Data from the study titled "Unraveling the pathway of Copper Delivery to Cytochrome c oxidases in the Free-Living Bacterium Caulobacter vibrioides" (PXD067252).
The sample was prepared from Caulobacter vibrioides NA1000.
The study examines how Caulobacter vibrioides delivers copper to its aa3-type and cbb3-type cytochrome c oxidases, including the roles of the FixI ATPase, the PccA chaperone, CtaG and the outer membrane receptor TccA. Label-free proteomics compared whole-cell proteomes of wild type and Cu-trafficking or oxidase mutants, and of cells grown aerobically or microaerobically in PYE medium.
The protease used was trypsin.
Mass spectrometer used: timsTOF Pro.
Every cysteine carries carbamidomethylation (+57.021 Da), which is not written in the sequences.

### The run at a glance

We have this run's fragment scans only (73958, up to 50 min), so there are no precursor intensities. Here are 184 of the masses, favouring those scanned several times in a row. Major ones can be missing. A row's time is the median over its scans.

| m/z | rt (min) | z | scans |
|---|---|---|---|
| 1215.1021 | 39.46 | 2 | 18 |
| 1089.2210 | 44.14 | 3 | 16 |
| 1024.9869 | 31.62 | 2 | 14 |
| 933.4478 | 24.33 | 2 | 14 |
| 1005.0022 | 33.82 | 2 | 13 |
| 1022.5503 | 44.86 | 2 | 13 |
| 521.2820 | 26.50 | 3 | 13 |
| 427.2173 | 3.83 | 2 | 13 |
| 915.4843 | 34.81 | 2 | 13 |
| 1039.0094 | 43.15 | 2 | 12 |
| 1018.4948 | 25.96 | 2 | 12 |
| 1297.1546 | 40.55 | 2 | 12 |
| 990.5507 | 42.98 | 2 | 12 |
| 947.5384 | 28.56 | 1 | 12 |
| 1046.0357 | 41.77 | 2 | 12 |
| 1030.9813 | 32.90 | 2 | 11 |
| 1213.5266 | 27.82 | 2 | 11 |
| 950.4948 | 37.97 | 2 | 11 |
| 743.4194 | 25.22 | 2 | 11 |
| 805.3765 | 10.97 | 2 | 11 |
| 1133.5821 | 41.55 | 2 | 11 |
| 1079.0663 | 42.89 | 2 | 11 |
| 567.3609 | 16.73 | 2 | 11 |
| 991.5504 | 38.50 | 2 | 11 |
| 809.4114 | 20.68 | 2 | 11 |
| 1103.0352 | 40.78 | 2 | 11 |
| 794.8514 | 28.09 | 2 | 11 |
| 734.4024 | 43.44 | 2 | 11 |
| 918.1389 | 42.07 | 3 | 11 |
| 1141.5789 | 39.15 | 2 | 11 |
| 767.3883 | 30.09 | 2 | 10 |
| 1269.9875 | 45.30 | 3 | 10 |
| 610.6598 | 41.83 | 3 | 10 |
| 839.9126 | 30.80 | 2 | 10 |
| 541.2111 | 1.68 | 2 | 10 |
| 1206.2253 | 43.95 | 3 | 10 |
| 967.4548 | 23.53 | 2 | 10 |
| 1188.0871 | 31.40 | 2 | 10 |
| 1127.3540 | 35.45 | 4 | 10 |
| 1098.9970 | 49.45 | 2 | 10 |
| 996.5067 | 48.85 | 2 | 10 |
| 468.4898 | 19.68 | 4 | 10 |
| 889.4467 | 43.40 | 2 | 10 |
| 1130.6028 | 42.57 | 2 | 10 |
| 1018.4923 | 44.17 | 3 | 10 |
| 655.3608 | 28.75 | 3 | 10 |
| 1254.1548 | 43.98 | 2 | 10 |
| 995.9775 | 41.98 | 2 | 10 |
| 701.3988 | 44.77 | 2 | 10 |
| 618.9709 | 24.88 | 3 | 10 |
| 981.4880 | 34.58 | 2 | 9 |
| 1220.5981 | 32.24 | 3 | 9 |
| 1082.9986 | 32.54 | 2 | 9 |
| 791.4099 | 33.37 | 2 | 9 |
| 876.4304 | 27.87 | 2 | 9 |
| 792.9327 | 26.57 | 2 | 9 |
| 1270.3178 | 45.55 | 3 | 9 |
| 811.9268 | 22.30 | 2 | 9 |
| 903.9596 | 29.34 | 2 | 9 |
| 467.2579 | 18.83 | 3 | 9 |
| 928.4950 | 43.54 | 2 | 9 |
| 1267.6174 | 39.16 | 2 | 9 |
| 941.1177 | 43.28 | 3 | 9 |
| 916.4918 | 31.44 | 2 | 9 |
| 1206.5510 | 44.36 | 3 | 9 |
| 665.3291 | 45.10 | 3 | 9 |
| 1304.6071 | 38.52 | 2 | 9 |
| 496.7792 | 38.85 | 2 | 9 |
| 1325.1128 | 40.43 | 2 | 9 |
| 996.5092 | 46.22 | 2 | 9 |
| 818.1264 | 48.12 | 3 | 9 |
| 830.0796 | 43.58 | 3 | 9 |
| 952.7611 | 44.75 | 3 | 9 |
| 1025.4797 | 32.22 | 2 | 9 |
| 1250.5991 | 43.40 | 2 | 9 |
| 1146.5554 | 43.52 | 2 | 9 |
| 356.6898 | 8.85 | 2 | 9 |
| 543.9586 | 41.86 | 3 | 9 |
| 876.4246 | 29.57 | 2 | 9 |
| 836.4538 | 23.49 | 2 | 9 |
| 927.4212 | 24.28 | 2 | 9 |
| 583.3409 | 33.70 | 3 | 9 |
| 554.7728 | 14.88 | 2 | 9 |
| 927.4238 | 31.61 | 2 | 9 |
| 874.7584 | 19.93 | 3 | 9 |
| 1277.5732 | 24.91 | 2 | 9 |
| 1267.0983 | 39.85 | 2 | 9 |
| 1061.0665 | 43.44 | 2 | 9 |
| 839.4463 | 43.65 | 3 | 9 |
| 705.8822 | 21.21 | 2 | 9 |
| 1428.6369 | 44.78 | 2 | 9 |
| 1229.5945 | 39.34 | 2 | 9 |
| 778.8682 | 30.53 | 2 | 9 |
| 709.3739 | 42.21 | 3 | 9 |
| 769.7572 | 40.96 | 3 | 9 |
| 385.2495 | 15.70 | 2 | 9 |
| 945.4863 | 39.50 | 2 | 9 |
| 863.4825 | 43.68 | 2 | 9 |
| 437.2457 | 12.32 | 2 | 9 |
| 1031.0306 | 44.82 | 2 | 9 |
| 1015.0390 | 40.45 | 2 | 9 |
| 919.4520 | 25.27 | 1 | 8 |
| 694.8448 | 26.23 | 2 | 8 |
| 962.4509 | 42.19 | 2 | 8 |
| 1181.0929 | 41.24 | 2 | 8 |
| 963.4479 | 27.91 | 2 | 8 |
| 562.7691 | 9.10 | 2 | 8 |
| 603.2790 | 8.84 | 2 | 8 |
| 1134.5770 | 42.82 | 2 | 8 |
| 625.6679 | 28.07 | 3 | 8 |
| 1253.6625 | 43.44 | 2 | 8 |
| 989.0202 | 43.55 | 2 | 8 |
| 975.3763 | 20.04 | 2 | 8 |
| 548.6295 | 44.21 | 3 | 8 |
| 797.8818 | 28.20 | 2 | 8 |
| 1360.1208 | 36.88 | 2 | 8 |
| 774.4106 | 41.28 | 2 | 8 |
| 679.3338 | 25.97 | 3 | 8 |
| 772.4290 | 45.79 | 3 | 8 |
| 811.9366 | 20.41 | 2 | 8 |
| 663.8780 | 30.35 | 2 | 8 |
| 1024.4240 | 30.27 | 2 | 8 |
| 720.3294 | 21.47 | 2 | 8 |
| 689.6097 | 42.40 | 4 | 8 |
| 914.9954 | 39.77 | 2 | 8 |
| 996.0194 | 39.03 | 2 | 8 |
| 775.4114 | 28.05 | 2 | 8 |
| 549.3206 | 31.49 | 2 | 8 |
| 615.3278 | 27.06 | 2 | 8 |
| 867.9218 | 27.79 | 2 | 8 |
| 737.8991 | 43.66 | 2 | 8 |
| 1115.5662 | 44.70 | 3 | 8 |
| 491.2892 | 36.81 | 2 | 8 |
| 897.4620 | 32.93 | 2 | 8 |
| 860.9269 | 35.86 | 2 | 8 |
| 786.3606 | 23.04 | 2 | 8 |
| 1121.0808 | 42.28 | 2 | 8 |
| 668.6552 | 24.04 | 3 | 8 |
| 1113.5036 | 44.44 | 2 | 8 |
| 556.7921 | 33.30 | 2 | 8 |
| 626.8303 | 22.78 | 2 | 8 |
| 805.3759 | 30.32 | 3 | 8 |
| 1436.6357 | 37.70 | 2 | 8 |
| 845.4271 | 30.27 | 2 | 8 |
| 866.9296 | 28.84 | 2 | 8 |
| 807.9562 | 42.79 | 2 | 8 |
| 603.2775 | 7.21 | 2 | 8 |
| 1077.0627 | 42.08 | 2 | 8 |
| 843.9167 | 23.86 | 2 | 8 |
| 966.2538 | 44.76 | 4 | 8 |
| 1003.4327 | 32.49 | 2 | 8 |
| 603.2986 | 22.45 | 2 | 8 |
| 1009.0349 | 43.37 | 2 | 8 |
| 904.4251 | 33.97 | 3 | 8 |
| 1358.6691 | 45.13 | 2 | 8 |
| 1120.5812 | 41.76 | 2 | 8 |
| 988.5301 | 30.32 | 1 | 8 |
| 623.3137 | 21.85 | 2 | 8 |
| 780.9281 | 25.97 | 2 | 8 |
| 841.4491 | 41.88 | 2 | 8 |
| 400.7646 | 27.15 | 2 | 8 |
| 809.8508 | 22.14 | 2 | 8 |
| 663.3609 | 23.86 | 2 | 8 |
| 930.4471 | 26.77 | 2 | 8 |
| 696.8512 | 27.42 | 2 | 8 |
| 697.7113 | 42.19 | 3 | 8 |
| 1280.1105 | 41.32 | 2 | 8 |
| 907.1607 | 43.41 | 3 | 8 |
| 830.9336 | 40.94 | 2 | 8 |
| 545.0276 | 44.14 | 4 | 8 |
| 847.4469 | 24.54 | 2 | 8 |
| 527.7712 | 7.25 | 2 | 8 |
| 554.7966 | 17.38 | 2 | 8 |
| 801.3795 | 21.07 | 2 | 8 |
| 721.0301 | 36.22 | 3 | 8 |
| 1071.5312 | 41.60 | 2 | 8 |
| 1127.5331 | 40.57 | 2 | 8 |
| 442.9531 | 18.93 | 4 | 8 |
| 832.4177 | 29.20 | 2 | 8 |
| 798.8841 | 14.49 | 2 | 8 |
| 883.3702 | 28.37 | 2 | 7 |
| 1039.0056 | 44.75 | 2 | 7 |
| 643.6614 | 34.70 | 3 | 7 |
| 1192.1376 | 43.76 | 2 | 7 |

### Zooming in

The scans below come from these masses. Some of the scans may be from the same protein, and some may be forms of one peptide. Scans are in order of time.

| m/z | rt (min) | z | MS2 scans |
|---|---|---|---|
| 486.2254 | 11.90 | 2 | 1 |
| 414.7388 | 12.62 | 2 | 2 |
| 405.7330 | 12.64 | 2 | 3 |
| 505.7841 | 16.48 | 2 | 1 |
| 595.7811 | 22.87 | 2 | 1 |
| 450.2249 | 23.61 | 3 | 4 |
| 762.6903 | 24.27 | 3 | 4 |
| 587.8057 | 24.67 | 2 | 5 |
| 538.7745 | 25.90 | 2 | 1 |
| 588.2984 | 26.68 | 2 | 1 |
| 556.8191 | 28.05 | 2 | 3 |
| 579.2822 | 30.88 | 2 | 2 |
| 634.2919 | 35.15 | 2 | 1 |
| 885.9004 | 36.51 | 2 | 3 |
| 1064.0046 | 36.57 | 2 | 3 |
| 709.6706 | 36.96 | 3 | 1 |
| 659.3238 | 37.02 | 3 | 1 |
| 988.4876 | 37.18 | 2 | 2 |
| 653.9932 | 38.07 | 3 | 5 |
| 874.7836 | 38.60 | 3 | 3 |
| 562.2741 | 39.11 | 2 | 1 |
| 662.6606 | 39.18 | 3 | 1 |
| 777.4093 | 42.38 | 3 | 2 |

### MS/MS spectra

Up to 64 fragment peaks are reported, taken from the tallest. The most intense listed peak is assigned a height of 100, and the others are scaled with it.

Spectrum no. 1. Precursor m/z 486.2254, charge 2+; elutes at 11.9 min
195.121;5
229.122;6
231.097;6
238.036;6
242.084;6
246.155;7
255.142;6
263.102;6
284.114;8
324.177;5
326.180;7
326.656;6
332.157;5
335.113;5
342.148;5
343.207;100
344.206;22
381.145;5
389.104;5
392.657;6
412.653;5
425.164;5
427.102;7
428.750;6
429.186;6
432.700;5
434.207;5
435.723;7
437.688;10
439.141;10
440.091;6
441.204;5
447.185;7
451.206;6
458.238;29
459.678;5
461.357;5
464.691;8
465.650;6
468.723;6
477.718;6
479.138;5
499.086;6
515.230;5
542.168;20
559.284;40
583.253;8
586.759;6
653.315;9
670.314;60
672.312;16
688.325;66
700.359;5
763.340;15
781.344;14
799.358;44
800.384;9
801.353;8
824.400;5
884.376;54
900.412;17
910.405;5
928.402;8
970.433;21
Top candidate: ATE(-18.01)ETDPAR
Estimated confidence: 0.80
Not ruled out: ATEE(-18.01)TDPAR (0.05)
The site of the modification is ambiguous.
Source protein: DNA-directed RNA polymerase subunit beta (rpoB, B8GZW7)
Matched peaks, assuming the first:
* 231.097 = internal ET
* 246.155 = y2+
* 326.180 = y3-NH3+
* 343.207 = y3+
* 441.204 = y4-NH3+
* 458.238 = y4+
* 477.718 = precursor-NH3++
* 559.284 = y5+
* 670.314 = y6-H2O+
* 688.325 = y6+
* 781.344 = y7-H2O+
* 799.358 = y7+
* 900.412 = y8+

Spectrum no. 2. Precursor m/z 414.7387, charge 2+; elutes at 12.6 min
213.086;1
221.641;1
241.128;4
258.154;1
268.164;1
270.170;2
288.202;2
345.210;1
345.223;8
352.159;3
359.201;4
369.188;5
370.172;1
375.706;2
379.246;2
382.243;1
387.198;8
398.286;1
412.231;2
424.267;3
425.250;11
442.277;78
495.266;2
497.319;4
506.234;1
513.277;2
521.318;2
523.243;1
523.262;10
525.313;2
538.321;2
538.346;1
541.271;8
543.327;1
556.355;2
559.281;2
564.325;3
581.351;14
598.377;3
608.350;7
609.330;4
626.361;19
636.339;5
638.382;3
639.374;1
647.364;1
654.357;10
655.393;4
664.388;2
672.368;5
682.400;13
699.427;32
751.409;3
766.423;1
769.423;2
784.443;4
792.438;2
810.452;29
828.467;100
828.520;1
Top candidate: ETRPGLR
Estimated confidence: 0.99
Source protein: DNA-directed RNA polymerase subunit beta (rpoB, B8GZW7)
Matched peaks:
* 213.086 = b2-H2O+
* 221.641 = y4++
* 258.154 = internal TR
* 268.164 = internal PGL
* 288.202 = y2+
* 345.223 = y3+
* 359.201 = a3+
* 369.188 = b3-H2O+
* 370.172 = b3-NH3+
* 387.198 = b3+
* 412.231 = internal TRPG
* 424.267 = y4-H2O+
* 425.250 = y4-NH3+
* 442.277 = y4+
* 513.277 = a5+
* 523.262 = b5-H2O+
* 541.271 = b5+
* 581.351 = y5-NH3+
* 598.377 = y5+
* 626.361 = a6+
* 636.339 = b6-H2O+
* 654.357 = b6+
* 682.400 = y6-NH3+
* 699.427 = y6+
* 828.467 = precursor+

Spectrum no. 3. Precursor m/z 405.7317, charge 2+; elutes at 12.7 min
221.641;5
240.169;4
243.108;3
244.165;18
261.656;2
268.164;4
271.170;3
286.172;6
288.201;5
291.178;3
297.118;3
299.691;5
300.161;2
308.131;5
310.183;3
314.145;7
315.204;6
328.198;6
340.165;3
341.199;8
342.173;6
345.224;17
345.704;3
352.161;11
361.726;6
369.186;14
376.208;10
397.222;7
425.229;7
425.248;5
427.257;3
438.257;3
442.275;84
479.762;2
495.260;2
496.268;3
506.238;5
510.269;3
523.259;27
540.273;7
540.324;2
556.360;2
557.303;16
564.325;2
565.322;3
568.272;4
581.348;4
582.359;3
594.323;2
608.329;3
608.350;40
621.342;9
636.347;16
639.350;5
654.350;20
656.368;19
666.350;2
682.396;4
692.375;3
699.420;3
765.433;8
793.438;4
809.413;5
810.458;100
Against scan 2, the neutral mass is about 18.01 Da lighter. Recurring here: that scan's y2+, y3+, y4+, y4++ and y6+. Shifted by that mass: that scan's b3+ to 369.186, b5+ to 523.259, b6+ to 636.347.
Top candidate: (-18.01)-ETRPGLR
Estimated confidence: 0.85
Source protein: DNA-directed RNA polymerase subunit beta (rpoB, B8GZW7)
Matched peaks:
* 221.641 = y4++
* 268.164 = internal PGL
* 288.201 = y2+
* 291.178 = y5-NH3++
* 299.691 = y5++
* 328.198 = y3-NH3+
* 345.224 = y3+
* 352.161 = b3-NH3+
* 369.186 = b3+
* 425.248 = y4-NH3+
* 442.275 = y4+
* 506.238 = b5-NH3+
* 523.259 = b5+
* 581.348 = y5-NH3+
* 608.350 = a6+
* 636.347 = b6+
* 682.396 = y6-NH3+
* 699.420 = y6+
* 810.458 = precursor+

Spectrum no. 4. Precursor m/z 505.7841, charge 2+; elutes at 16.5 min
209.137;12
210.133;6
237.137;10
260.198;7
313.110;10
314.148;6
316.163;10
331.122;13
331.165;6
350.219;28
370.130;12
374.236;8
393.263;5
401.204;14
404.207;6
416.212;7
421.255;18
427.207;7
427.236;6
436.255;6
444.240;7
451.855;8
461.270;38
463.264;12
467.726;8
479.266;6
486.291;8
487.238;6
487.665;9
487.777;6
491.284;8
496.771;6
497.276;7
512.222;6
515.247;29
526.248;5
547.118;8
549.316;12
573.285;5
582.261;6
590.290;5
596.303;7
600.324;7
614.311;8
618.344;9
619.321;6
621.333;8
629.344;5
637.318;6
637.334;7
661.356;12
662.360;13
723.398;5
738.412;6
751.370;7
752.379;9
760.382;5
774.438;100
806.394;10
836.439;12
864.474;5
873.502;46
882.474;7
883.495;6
Top candidate: HVIAQ(+0.98)SNIK
Estimated confidence: 0.60
Not ruled out: HVIAQSN(+0.98)IK (0.25)
The site of the modification is ambiguous.
Source protein: DNA-directed RNA polymerase subunit beta (rpoB, B8GZW7)
Matched peaks, assuming the first:
* 209.137 = a2+
* 237.137 = b2+
* 260.198 = y2+
* 350.219 = b3+
* 374.236 = y3+
* 393.263 = a4+
* 401.204 = internal IAQ(+0.98)S
* 421.255 = b4+
* 444.240 = y4-NH3+
* 461.270 = y4+
* 496.771 = precursor-H2O++
* 497.276 = precursor-NH3++
* 573.285 = y5-NH3+
* 619.321 = b6-H2O+
* 637.334 = b6+
* 661.356 = y6+
* 751.370 = b7+
* 774.438 = y7+
* 864.474 = b8+
* 873.502 = y8+

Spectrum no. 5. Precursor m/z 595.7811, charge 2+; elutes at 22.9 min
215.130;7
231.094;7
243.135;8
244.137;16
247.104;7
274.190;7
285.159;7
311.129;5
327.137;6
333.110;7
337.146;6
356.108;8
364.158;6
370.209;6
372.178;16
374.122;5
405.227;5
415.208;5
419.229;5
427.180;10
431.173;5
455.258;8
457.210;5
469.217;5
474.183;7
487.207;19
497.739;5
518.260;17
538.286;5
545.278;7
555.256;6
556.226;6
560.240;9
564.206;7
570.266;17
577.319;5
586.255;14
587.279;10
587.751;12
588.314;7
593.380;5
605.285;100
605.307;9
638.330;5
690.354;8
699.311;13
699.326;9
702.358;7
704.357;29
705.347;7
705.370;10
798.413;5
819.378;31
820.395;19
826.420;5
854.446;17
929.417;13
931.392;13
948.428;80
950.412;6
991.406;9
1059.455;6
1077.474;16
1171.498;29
Top candidate: LEQ(+0.98)DVSDEVR
Estimated confidence: 0.99
Source protein: DNA-directed RNA polymerase subunit beta (rpoB, B8GZW7)
Matched peaks:
* 243.135 = b2+
* 274.190 = y2+
* 356.108 = internal EQ(+0.98)D-H2O
* 372.178 = b3+
* 374.122 = internal EQ(+0.98)D
* 487.207 = b4+
* 518.260 = y4+
* 587.279 = y5-H2O+
* 605.285 = y5+
* 704.357 = y6+
* 819.378 = y7+
* 931.392 = y8-NH3+
* 948.428 = y8+
* 1059.455 = y9-H2O+
* 1077.474 = y9+

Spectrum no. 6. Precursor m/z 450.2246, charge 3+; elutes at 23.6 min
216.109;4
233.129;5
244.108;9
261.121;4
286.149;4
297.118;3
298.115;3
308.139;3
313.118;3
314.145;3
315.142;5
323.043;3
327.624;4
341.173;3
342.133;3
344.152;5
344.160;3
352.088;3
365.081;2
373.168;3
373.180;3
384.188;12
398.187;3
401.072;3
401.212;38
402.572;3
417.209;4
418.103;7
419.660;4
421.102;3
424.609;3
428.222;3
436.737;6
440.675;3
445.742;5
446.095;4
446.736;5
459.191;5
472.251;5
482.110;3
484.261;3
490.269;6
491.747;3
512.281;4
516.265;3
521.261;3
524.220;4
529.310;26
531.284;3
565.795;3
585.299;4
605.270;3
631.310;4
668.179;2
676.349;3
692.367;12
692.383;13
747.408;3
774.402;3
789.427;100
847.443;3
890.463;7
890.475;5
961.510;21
Top candidate: SGGWATPYKPER
Estimated confidence: 0.99
Source protein: DNA-directed RNA polymerase subunit beta (rpoB, B8GZW7)
Matched peaks:
* 244.108 = internal GW
* 286.149 = y2-H2O+
* 384.188 = y3-NH3+
* 401.212 = y3+
* 436.737 = y7-H2O++
* 445.742 = y7++
* 459.191 = b5+
* 472.251 = y8-H2O++
* 490.269 = internal TPYK
* 512.281 = y4-NH3+
* 529.310 = y4+
* 565.795 = y9-NH3++
* 631.310 = y11++
* 692.367 = y5+
* 789.427 = y6+
* 890.475 = y7+
* 961.510 = y8+

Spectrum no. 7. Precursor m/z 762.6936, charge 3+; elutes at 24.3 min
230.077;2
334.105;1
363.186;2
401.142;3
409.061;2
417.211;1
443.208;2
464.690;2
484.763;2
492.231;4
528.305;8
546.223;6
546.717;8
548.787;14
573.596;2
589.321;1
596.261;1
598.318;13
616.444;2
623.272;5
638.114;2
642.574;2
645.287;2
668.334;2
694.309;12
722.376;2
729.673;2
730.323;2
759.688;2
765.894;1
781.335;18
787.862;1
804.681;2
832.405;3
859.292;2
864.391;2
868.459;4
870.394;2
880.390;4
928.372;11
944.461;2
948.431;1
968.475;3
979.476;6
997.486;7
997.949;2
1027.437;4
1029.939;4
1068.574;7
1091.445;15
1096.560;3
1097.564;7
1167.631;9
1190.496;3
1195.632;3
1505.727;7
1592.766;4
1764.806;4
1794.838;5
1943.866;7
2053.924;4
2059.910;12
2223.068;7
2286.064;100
Top candidate: VKDGKPQDEVVYM(+15.99)SAMEESK
Estimated confidence: 0.99
Source protein: DNA-directed RNA polymerase subunit beta (rpoB, B8GZW7)
Matched peaks:
* 363.186 = y3+
* 464.690 = y8++
* 492.231 = y4+
* 528.305 = b5+
* 546.223 = y9++
* 548.787 = b10++
* 589.321 = b11-H2O++
* 598.318 = b11++
* 623.272 = y5+
* 645.287 = y11++
* 694.309 = y6+
* 729.673 = y19+++
* 781.335 = y7+
* 832.405 = b15++
* 868.459 = b8+
* 928.372 = y8+
* 979.476 = b9-H2O+
* 997.486 = b9+
* 997.949 = y18-CH4SO++
* 1027.437 = y9-CH4SO+
* 1029.939 = y18++
* 1091.445 = y9+
* 1096.560 = b10+
* 1167.631 = a11+
* 1190.496 = y10+
* 1195.632 = b11+
* 1505.727 = b13+
* 1592.766 = b14+
* 1794.838 = b16+
* 1943.866 = y17+
* 2286.064 = precursor+

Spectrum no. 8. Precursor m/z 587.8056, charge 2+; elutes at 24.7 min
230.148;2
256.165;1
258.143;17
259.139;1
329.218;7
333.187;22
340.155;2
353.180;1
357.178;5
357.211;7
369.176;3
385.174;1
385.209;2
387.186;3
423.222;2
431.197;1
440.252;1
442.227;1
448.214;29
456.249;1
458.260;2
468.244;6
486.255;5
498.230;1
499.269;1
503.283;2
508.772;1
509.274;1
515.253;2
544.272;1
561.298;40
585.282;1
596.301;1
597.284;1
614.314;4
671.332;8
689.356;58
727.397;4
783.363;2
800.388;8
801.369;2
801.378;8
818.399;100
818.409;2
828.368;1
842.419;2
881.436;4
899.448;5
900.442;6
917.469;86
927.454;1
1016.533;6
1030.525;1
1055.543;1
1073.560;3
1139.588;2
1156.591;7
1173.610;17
Top candidate: TGVVEQIDGTR
Estimated confidence: 0.99
Source protein: DNA-directed RNA polymerase subunit beta (rpoB, B8GZW7)
Matched peaks:
* 230.148 = a3+
* 256.165 = internal GVV
* 258.143 = b3+
* 259.139 = y2-NH3+
* 329.218 = a4+
* 333.187 = y3+
* 357.178 = internal VEQ
* 357.211 = b4+
* 385.209 = internal GVVE
* 387.186 = internal IDGT
* 448.214 = y4+
* 458.260 = a5+
* 468.244 = b5-H2O+
* 486.255 = b5+
* 508.772 = y9++
* 509.274 = y9++ isotope
* 544.272 = y5-NH3+
* 561.298 = y5+
* 596.301 = b6-H2O+
* 597.284 = b6-NH3+
* 614.314 = b6+
* 689.356 = y6+
* 727.397 = b7+
* 800.388 = y7-H2O+
* 801.378 = y7-NH3+
* 818.399 = y7+
* 842.419 = b8+
* 881.436 = b9-H2O+
* 899.448 = b9+
* 900.442 = y8-NH3+
* 917.469 = y8+
* 1016.533 = y9+
* 1055.543 = y10-H2O+
* 1073.560 = y10+

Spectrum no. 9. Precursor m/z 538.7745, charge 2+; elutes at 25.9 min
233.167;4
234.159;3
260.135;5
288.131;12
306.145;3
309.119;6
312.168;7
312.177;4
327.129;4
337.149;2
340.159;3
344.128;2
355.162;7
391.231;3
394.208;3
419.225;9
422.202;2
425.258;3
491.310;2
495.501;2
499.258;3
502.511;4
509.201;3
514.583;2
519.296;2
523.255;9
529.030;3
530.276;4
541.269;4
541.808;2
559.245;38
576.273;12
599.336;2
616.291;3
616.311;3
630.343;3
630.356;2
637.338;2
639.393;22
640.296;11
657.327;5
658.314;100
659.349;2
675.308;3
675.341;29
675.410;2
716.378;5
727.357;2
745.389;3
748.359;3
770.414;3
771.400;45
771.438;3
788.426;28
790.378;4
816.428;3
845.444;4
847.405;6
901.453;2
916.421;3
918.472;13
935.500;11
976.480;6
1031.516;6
Top candidate: no reliable match

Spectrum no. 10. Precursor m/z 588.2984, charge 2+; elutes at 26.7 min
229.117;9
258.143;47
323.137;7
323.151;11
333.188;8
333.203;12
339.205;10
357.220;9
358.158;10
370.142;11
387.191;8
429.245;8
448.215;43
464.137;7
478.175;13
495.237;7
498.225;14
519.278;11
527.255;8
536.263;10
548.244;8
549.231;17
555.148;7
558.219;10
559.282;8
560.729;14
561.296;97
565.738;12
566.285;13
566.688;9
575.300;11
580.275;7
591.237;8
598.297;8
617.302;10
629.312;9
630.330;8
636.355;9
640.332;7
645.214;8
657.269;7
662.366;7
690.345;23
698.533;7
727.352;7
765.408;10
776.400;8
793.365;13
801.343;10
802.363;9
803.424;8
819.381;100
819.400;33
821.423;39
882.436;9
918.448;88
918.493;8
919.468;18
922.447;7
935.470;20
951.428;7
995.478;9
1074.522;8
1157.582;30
Against scan 8, this peptide measures about 0.99 Da heavier. Recurring here: that scan's b3+, y3+, y4+ and y5+. Shifted by that mass: that scan's y6+ to 690.345, y7+ to 819.381, y8+ to 918.448, y10+ to 1074.522.
Top candidate: TGVVEQ(+0.98)IDGTR
Estimated confidence: 0.99
Source protein: DNA-directed RNA polymerase subunit beta (rpoB, B8GZW7)
Matched peaks:
* 229.117 = internal VE
* 258.143 = b3+
* 333.188 = y3+
* 339.205 = b4-H2O+
* 358.158 = internal VEQ(+0.98)
* 448.215 = y4+
* 561.296 = y5+
* 690.345 = y6+
* 802.363 = y7-NH3+
* 819.381 = y7+
* 918.448 = y8+
* 1074.522 = y10+

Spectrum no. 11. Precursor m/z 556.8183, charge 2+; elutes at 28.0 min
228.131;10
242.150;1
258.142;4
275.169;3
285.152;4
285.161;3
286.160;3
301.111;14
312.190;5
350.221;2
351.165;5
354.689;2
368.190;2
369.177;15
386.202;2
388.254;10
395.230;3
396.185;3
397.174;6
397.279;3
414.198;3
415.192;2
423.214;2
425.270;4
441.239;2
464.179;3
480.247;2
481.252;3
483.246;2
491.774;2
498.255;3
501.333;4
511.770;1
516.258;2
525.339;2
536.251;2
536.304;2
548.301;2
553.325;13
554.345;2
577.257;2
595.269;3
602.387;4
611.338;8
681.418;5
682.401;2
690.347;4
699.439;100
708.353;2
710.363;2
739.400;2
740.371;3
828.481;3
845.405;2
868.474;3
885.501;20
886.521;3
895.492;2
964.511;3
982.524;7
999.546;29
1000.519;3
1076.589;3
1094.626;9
Top candidate: INGEPTLLQK
Estimated confidence: 0.99
Source protein: DNA-directed RNA polymerase subunit beta (rpoB, B8GZW7)
Matched peaks:
* 228.131 = b2+
* 242.150 = internal LQ
* 258.142 = y2-NH3+
* 275.169 = y2+
* 285.152 = b3+
* 312.190 = internal PTL
* 350.221 = y6++
* 386.202 = a4+
* 388.254 = y3+
* 396.185 = b4-H2O+
* 397.174 = b4-NH3+
* 414.198 = b4+
* 501.333 = y4+
* 548.301 = precursor-NH3++
* 595.269 = b6-NH3+
* 602.387 = y5+
* 681.418 = y6-H2O+
* 682.401 = y6-NH3+
* 699.439 = y6+
* 708.353 = b7-NH3+
* 828.481 = y7+
* 868.474 = y8-NH3+
* 885.501 = y8+
* 982.524 = y9-NH3+
* 999.546 = y9+

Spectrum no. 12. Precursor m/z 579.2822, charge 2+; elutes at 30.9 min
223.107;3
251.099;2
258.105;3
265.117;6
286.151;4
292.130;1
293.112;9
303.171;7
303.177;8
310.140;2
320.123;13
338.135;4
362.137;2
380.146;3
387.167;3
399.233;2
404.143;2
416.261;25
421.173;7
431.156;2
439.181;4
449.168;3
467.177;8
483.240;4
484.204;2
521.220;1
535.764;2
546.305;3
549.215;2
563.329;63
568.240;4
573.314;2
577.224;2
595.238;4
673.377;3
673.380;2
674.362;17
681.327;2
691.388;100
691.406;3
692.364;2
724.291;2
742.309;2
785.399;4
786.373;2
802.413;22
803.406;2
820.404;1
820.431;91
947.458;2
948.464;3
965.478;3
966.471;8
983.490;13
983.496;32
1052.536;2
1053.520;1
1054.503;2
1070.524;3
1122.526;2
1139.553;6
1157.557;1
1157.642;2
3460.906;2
Top candidate: SSYEQFLQR
Estimated confidence: 0.99
Source protein: DNA-directed RNA polymerase subunit beta (rpoB, B8GZW7)
Matched peaks:
* 265.117 = internal YE-CO
* 286.151 = y2-NH3+
* 293.112 = internal YE
* 303.177 = y2+
* 310.140 = a3+
* 320.123 = b3-H2O+
* 338.135 = b3+
* 362.137 = internal SYE-H2O
* 380.146 = internal SYE
* 399.233 = y3-NH3+
* 416.261 = y3+
* 421.173 = internal YEQ
* 439.181 = a4+
* 449.168 = b4-H2O+
* 467.177 = b4+
* 483.240 = y7-H2O++
* 535.764 = y8++
* 546.305 = y4-NH3+
* 563.329 = y4+
* 568.240 = internal YEQF
* 577.224 = b5-H2O+
* 595.238 = b5+
* 674.362 = y5-NH3+
* 691.388 = y5+
* 724.291 = b6-H2O+
* 742.309 = b6+
* 802.413 = y6-H2O+
* 803.406 = y6-NH3+
* 820.431 = y6+
* 965.478 = y7-H2O+
* 966.471 = y7-NH3+
* 983.496 = y7+
* 1070.524 = y8+
* 1157.557 = precursor+

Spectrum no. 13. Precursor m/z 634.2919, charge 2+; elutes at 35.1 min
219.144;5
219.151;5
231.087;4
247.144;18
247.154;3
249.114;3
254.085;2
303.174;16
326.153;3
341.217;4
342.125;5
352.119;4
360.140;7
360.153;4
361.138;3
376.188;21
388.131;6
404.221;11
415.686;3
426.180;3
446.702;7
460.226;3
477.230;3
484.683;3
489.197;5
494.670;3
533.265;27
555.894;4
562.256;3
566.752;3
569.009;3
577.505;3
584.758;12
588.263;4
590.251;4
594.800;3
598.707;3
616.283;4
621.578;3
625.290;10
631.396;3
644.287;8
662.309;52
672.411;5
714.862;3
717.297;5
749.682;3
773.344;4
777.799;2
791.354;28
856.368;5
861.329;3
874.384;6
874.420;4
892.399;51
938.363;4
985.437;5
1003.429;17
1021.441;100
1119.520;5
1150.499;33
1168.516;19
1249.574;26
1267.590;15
Top candidate: VFETEEETGAR
Estimated confidence: 0.99
Source protein: DNA-directed RNA polymerase subunit beta (rpoB, B8GZW7)
Matched peaks:
* 219.151 = a2+
* 247.144 = b2+
* 303.174 = y3+
* 360.140 = internal ETE
* 376.188 = b3+
* 388.131 = internal EEE
* 404.221 = y4+
* 446.702 = y8++
* 477.230 = b4+
* 533.265 = y5+
* 584.758 = y10++
* 588.263 = b5-H2O+
* 625.290 = precursor-H2O++
* 662.309 = y6+
* 717.297 = b6-H2O+
* 773.344 = y7-H2O+
* 791.354 = y7+
* 874.384 = y8-H2O+
* 892.399 = y8+
* 1003.429 = y9-H2O+
* 1021.441 = y9+
* 1150.499 = y10-H2O+
* 1168.516 = y10+

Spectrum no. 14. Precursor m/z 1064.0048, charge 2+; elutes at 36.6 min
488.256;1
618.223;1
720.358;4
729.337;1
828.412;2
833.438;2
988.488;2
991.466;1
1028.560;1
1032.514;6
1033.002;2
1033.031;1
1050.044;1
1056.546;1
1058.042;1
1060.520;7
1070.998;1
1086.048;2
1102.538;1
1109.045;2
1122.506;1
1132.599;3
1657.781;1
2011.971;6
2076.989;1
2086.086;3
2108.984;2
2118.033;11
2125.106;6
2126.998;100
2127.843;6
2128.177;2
Top candidate: DIKEQDVYMGDIPLM(+15.99)TDK
Estimated confidence: 0.90
Source protein: DNA-directed RNA polymerase subunit beta (rpoB, B8GZW7)
Matched peaks:
* 720.358 = y6+
* 729.337 = b6+
* 828.412 = b7+
* 833.438 = y7+
* 991.466 = b8+
* 1122.506 = b9+
* 2011.971 = y17+
* 2126.998 = precursor+

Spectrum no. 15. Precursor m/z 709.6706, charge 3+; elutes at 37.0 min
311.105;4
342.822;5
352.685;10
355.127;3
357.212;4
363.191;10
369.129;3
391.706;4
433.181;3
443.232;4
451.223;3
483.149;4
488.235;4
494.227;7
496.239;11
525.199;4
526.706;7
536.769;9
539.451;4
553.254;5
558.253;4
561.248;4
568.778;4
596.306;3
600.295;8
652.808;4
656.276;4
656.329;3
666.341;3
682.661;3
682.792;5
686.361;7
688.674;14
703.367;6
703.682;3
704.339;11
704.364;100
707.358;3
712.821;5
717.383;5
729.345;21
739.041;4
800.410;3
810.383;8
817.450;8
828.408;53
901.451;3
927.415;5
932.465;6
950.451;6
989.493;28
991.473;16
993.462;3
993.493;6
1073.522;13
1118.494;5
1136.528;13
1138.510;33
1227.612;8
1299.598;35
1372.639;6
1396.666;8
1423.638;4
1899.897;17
The same neutral mass as scan 14, in a different charge state and at about the same time. A modification may sit on another residue here, which would move the fragments between the two sites. The peaks in common include scan 14's b6+, b7+ and b8+.
Top candidate: DIKEQDVYM(+15.99)GDIPLMTDK
Estimated confidence: 0.99
Source protein: DNA-directed RNA polymerase subunit beta (rpoB, B8GZW7)
Matched peaks:
* 311.105 = internal YM(+15.99)
* 352.685 = y6++
* 357.212 = b3+
* 363.191 = y3+
* 443.232 = internal PLMT
* 494.227 = y4+
* 496.239 = b8++
* 525.199 = internal DVYM(+15.99)
* 561.248 = b9-NH3++
* 596.306 = b5-H2O+
* 686.361 = y6-H2O+
* 704.364 = y6+
* 729.345 = b6+
* 800.410 = y7-NH3+
* 817.450 = y7+
* 828.408 = b7+
* 932.465 = y8+
* 989.493 = y9+
* 991.473 = b8+
* 1136.528 = y10+
* 1138.510 = b9+
* 1299.598 = y11+
* 1423.638 = b12+

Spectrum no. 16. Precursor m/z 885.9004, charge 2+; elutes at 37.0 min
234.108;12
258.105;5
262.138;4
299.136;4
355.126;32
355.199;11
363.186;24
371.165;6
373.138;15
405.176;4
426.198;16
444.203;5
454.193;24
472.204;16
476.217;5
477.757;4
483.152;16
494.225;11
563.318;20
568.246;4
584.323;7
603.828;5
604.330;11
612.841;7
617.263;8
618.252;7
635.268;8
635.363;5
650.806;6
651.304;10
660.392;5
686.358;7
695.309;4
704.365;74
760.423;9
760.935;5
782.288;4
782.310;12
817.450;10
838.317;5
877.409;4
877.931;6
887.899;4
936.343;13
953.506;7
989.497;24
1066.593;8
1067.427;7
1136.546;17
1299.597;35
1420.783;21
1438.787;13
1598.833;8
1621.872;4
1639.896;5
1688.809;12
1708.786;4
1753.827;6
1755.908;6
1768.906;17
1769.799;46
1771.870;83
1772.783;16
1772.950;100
Against scan 15, this peptide measures about 356.20 Da lighter. The peaks in common include scan 15's y3+, y4+, y6+, y7+, y9+, y10+ and y11+. Moved by the same mass: scan 15's b6+ to 373.138 (b3+ here), b7+ to 472.204 (b4+ here), b8+ to 635.268 (b5+ here), b9+ to 782.310 (b6+ here), b12+ to 1067.427 (b9+ here).
Top candidate: EQDVYM(+15.99)GDIPLMTDK
Estimated confidence: 0.99
Source protein: DNA-directed RNA polymerase subunit beta (rpoB, B8GZW7)
Matched peaks:
* 258.105 = b2+
* 262.138 = y2+
* 355.126 = b3-H2O+
* 363.186 = y3+
* 373.138 = b3+
* 454.193 = b4-H2O+
* 472.204 = b4+
* 476.217 = y4-H2O+
* 483.152 = internal YM(+15.99)GD
* 494.225 = y4+
* 617.263 = b5-H2O+
* 618.252 = b5-NH3+
* 635.268 = b5+
* 686.358 = y6-H2O+
* 704.365 = y6+
* 782.310 = b6+
* 817.450 = y7+
* 936.343 = b8-H2O+
* 989.497 = y9+
* 1067.427 = b9+
* 1136.546 = y10+
* 1299.597 = y11+

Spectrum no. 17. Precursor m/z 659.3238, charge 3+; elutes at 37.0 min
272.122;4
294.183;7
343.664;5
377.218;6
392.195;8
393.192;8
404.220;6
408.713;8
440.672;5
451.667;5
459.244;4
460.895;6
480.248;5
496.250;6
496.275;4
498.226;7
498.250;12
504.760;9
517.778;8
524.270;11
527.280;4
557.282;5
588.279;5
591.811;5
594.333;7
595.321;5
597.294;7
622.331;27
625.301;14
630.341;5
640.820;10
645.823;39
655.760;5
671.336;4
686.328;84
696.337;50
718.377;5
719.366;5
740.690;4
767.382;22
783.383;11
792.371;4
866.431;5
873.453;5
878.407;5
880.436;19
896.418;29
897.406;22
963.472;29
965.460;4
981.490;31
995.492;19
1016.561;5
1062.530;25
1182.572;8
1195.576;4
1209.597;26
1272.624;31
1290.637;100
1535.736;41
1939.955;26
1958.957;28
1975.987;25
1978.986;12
Top candidate: VM(+15.99)RPGEPPTVEAAEAMFK
Estimated confidence: 0.99
Source protein: DNA-directed RNA polymerase subunit beta (rpoB, B8GZW7)
Matched peaks:
* 272.122 = internal EAA
* 294.183 = y2+
* 343.664 = b6++
* 392.195 = b7++
* 496.250 = y4+
* 498.250 = y9++
* 524.270 = internal PPTVE
* 557.282 = b5+
* 597.294 = y11++
* 622.331 = b6-CH4SO+
* 625.301 = y5+
* 640.820 = b12++
* 645.823 = y12++
* 686.328 = b6+
* 696.337 = y6+
* 767.382 = y7+
* 783.383 = b7+
* 878.407 = y8-H2O+
* 880.436 = b8+
* 896.418 = y8+
* 963.472 = b9-H2O+
* 981.490 = b9+
* 995.492 = y9+
* 1062.530 = b10-H2O+
* 1209.597 = b11+
* 1272.624 = y12-H2O+
* 1290.637 = y12+

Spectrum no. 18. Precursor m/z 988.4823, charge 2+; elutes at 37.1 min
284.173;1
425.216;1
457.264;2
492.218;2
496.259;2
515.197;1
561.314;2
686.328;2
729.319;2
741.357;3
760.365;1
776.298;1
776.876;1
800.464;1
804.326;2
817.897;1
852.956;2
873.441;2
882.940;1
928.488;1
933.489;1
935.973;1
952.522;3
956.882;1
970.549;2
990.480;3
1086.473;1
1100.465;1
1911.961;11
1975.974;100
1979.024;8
Top candidate: VM(+15.99)RPGEPPTVEAAEAMFK
Estimated confidence: 0.60
Source protein: DNA-directed RNA polymerase subunit beta (rpoB, B8GZW7), if the peptide is right
Matched peaks:
* 425.216 = y3+
* 496.259 = y4+
* 686.328 = b6+
* 1975.974 = precursor+

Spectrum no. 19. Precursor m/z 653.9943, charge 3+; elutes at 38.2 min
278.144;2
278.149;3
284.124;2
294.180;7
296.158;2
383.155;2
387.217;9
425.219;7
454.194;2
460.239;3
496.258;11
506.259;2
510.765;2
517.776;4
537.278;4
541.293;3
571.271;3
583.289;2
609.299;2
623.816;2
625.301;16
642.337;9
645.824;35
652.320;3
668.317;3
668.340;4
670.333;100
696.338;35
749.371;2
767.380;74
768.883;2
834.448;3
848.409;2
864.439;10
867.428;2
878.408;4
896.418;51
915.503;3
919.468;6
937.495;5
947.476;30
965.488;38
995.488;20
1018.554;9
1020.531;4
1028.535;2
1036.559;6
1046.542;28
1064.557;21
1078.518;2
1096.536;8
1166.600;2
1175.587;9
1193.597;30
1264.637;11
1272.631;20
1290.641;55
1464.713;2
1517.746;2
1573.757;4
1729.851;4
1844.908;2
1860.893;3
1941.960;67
Against scan 17, this peptide measures about 15.99 Da lighter. Recurring here: that scan's y2+, y4+, y5+, y6+, y8+, y9+, y12+ and y12++. Shifted by that mass: scan 17's b5+ to 541.293, b6+ to 670.333, b7+ to 767.380, b8+ to 864.439, b9+ to 965.488.
Top candidate: VMRPGEPPTVEAAEAMFK
Estimated confidence: 0.99
Source protein: DNA-directed RNA polymerase subunit beta (rpoB, B8GZW7)
Matched peaks:
* 278.149 = internal PPT-H2O
* 284.124 = internal PGE
* 294.180 = y2+
* 296.158 = internal PPT
* 387.217 = b3+
* 425.219 = y3+
* 496.258 = y4+
* 541.293 = b5+
* 623.816 = b12-H2O++
* 625.301 = y5+
* 642.337 = a6+
* 645.824 = y12++
* 652.320 = b6-H2O+
* 668.340 = b13++
* 670.333 = b6+
* 696.338 = y6+
* 749.371 = b7-H2O+
* 767.380 = b7+
* 864.439 = b8+
* 878.408 = y8-H2O+
* 896.418 = y8+
* 937.495 = a9+
* 947.476 = b9-H2O+
* 965.488 = b9+
* 995.488 = y9+
* 1036.559 = a10+
* 1046.542 = b10-H2O+
* 1064.557 = b10+
* 1078.518 = y10-H2O+
* 1096.536 = y10+
* 1175.587 = b11-H2O+
* 1193.597 = b11+
* 1264.637 = b12+
* 1272.631 = y12-H2O+
* 1290.641 = y12+
* 1464.713 = b14+
* 1517.746 = b15-H2O+
* 1573.757 = y15+
* 1729.851 = y16+
* 1860.893 = y17+

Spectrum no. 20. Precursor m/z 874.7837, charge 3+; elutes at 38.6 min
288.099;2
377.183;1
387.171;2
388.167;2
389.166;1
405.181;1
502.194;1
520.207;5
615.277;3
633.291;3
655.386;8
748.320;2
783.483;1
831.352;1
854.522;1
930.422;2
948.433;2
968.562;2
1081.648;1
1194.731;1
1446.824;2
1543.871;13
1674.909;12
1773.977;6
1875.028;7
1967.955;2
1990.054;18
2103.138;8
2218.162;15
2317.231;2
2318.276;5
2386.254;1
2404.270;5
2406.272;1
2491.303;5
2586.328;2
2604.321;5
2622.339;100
Top candidate: MSSVDIDTVMPHDLINAKPAAAAVR
Estimated confidence: 0.99
Source protein: DNA-directed RNA polymerase subunit beta (rpoB, B8GZW7)
Matched peaks:
* 288.099 = b3-H2O+
* 377.183 = a4+
* 387.171 = b4-H2O+
* 389.166 = internal SSVD
* 405.181 = b4+
* 502.194 = b5-H2O+
* 520.207 = b5+
* 615.277 = b6-H2O+
* 633.291 = b6+
* 655.386 = y7+
* 748.320 = b7+
* 783.483 = y8+
* 831.352 = b8-H2O+
* 854.522 = y9+
* 930.422 = b9-H2O+
* 948.433 = b9+
* 968.562 = y10+
* 1081.648 = y11+
* 1194.731 = y12+
* 1446.824 = y14+
* 1543.871 = y15+
* 1674.909 = y16+
* 1773.977 = y17+
* 1875.028 = y18+
* 1967.955 = b18+
* 1990.054 = y19+
* 2103.138 = y20+
* 2218.162 = y21+
* 2317.231 = y22+
* 2386.254 = y23-H2O+
* 2404.270 = y23+
* 2491.303 = y24+
* 2622.339 = precursor+

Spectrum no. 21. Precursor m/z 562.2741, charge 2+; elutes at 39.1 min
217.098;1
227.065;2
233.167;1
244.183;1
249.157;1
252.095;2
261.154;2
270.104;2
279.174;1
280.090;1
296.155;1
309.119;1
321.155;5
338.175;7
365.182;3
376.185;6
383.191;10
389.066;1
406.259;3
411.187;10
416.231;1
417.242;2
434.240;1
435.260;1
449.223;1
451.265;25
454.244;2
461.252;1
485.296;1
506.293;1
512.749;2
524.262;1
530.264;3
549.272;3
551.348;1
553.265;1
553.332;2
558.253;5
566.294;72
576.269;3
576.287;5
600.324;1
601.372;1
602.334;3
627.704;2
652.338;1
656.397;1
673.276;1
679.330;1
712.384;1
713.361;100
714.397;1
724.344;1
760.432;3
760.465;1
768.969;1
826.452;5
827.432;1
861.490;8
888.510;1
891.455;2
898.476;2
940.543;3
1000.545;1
Top candidate: (-18.01)-EDALFDIYR
Estimated confidence: 0.70
Source protein: DNA-directed RNA polymerase subunit beta (rpoB, B8GZW7), if the peptide is right
Matched peaks:
* 227.065 = b2+
* 270.104 = a3+
* 280.090 = b3-H2O+
* 321.155 = y2-NH3+
* 376.185 = internal LFD
* 383.191 = a4+
* 411.187 = b4+
* 434.240 = y3-NH3+
* 451.265 = y3+
* 530.264 = a5+
* 549.272 = y4-NH3+
* 553.265 = precursor-H2O++
* 558.253 = b5+
* 566.294 = y4+
* 673.276 = b6+
* 713.361 = y5+
* 826.452 = y6+

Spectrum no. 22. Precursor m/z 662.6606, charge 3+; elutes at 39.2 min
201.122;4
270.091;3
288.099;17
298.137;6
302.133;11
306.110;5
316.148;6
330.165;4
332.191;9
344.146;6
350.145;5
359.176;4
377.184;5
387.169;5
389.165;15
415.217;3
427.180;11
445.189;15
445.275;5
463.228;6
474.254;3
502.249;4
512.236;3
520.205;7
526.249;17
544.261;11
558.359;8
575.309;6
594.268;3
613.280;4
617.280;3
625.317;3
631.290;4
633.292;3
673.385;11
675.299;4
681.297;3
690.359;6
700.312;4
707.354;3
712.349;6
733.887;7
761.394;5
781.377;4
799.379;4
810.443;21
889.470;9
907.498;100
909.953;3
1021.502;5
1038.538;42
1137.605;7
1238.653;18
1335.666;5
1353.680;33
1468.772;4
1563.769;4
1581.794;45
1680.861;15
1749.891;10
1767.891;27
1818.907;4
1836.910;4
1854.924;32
Compared with scan 20, this peptide measures about 636.37 Da lighter. Shared peaks include scan 20's b5+ and b6+. Moved by the same mass: scan 20's y10+ to 332.191 (y3+ here), y11+ to 445.275 (y4+ here), y12+ to 558.359 (y5+ here), y14+ to 810.443 (y7+ here), y15+ to 907.498 (y8+ here).
Top candidate: MSSVDIDTVMPHDLINAK
Estimated confidence: 0.99
Source protein: DNA-directed RNA polymerase subunit beta (rpoB, B8GZW7)
Matched peaks:
* 201.122 = y2-NH3+
* 288.099 = b3-H2O+
* 298.137 = internal DTV-H2O
* 302.133 = internal SVD
* 306.110 = b3+
* 316.148 = internal DTV
* 330.165 = internal IDT
* 332.191 = y3+
* 344.146 = internal DID
* 350.145 = internal PHD
* 387.169 = b4-H2O+
* 389.165 = internal SSVD
* 415.217 = internal SVDI
* 445.189 = internal DIDT
* 445.275 = y4+
* 463.228 = internal PHDL
* 520.205 = b5+
* 558.359 = y5+
* 633.292 = b6+
* 673.385 = y6+
* 690.359 = internal PHDLIN
* 733.887 = y13++
* 810.443 = y7+
* 907.498 = y8+
* 1021.502 = y9-NH3+
* 1038.538 = y9+
* 1137.605 = y10+
* 1238.653 = y11+
* 1335.666 = y12-H2O+
* 1353.680 = y12+
* 1563.769 = y14-H2O+
* 1581.794 = y14+
* 1680.861 = y15+
* 1749.891 = y16-H2O+
* 1767.891 = y16+
* 1836.910 = y17-H2O+
* 1854.924 = y17+

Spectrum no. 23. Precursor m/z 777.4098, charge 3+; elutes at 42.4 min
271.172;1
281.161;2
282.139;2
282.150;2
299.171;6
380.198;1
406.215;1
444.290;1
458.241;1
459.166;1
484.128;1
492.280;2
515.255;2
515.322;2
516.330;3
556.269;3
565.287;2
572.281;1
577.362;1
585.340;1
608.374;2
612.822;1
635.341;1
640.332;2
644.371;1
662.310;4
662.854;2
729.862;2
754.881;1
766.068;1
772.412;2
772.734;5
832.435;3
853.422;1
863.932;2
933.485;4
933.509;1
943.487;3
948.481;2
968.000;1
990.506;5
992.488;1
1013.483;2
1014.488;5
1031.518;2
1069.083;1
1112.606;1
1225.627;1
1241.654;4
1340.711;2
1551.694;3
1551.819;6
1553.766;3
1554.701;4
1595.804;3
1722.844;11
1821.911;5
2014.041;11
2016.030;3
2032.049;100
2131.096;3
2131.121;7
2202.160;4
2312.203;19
Top candidate: QAVPLVQSDAPLVGTGMEAVVAR + a sodium ion in place of a proton (+21.982 Da) (site open)
Estimated confidence: 0.90
Source protein: DNA-directed RNA polymerase subunit beta (rpoB, B8GZW7)
Matched peaks:
* 271.172 = a3+
* 281.161 = b3-H2O+
* 282.150 = b3-NH3+
* 299.171 = b3+
* 444.290 = y4+
* 458.241 = y9-H2O++
* 492.280 = b5-NH3+
* 515.322 = y5+
* 608.374 = b6+
* 644.371 = y6+
* 662.310 = internal PLVQSD(+21.98)
* 832.435 = y8+
* 853.422 = y17-NH3++
* 933.485 = y9+
* 968.000 = y19++
* 990.506 = y10+
* 1014.488 = b10-NH3+
* 1031.518 = b10+
* 1241.654 = b12+
* 1340.711 = b13+
* 1722.844 = y17+
* 1821.911 = y18+
* 2014.041 = y20-H2O+
* 2032.049 = y20+
* 2131.121 = y21+
* 2202.160 = y22+

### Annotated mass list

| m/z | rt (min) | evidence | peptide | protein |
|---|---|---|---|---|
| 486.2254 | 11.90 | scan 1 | ATE(-18.01)ETDPAR (site uncertain) | rpoB |
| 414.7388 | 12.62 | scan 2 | ETRPGLR | rpoB |
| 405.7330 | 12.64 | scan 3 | (-18.01)-ETRPGLR | rpoB |
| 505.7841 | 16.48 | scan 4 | HVIAQ(+0.98)SNIK (site uncertain) | rpoB |
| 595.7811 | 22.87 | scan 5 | LEQ(+0.98)DVSDEVR | rpoB |
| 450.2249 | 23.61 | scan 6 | SGGWATPYKPER | rpoB |
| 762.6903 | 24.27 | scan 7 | VKDGKPQDEVVYM(+15.99)SAMEESK | rpoB |
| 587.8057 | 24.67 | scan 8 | TGVVEQIDGTR | rpoB |
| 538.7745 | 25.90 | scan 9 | unknown | - |
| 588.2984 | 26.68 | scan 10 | TGVVEQ(+0.98)IDGTR | rpoB |
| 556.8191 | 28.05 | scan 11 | INGEPTLLQK | rpoB |
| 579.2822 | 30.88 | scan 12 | SSYEQFLQR | rpoB |
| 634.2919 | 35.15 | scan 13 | VFETEEETGAR | rpoB |
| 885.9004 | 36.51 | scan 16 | EQDVYM(+15.99)GDIPLMTDK | rpoB |
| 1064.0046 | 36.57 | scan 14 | DIKEQDVYMGDIPLM(+15.99)TDK | rpoB |
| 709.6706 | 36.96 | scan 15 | DIKEQDVYM(+15.99)GDIPLMTDK | rpoB |
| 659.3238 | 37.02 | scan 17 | VM(+15.99)RPGEPPTVEAAEAMFK | rpoB |
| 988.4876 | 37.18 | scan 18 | VM(+15.99)RPGEPPTVEAAEAMFK (uncertain) | rpoB, if the peptide is right |
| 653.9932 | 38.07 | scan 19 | VMRPGEPPTVEAAEAMFK | rpoB |
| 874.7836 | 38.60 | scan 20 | MSSVDIDTVMPHDLINAKPAAAAVR | rpoB |
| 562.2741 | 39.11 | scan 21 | (-18.01)-EDALFDIYR (uncertain) | rpoB, if the peptide is right |
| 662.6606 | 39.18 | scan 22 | MSSVDIDTVMPHDLINAK | rpoB |
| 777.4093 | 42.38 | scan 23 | QAVPLVQSDAPLVGTGMEAVVAR with a sodium ion in place of a proton (+21.982 Da); the site is not settled | rpoB |

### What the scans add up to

- Scans 1, 2, 3, 4, 5, 6, 7, 8, 10, 11, 12, 13, 14, 15, 16, 17, 19, 20, 22 and 23: 16 peptides of DNA-directed RNA polymerase subunit beta (rpoB, B8GZW7). These scans cover residues 33-48, 108-118, 122-139, 240-251, 377-394, 417-426, 487-511, 602-630, 645-654, 695-717, 728-738 and 743-751 of its 1356 residues. Scans 18 and 21 may belong here too.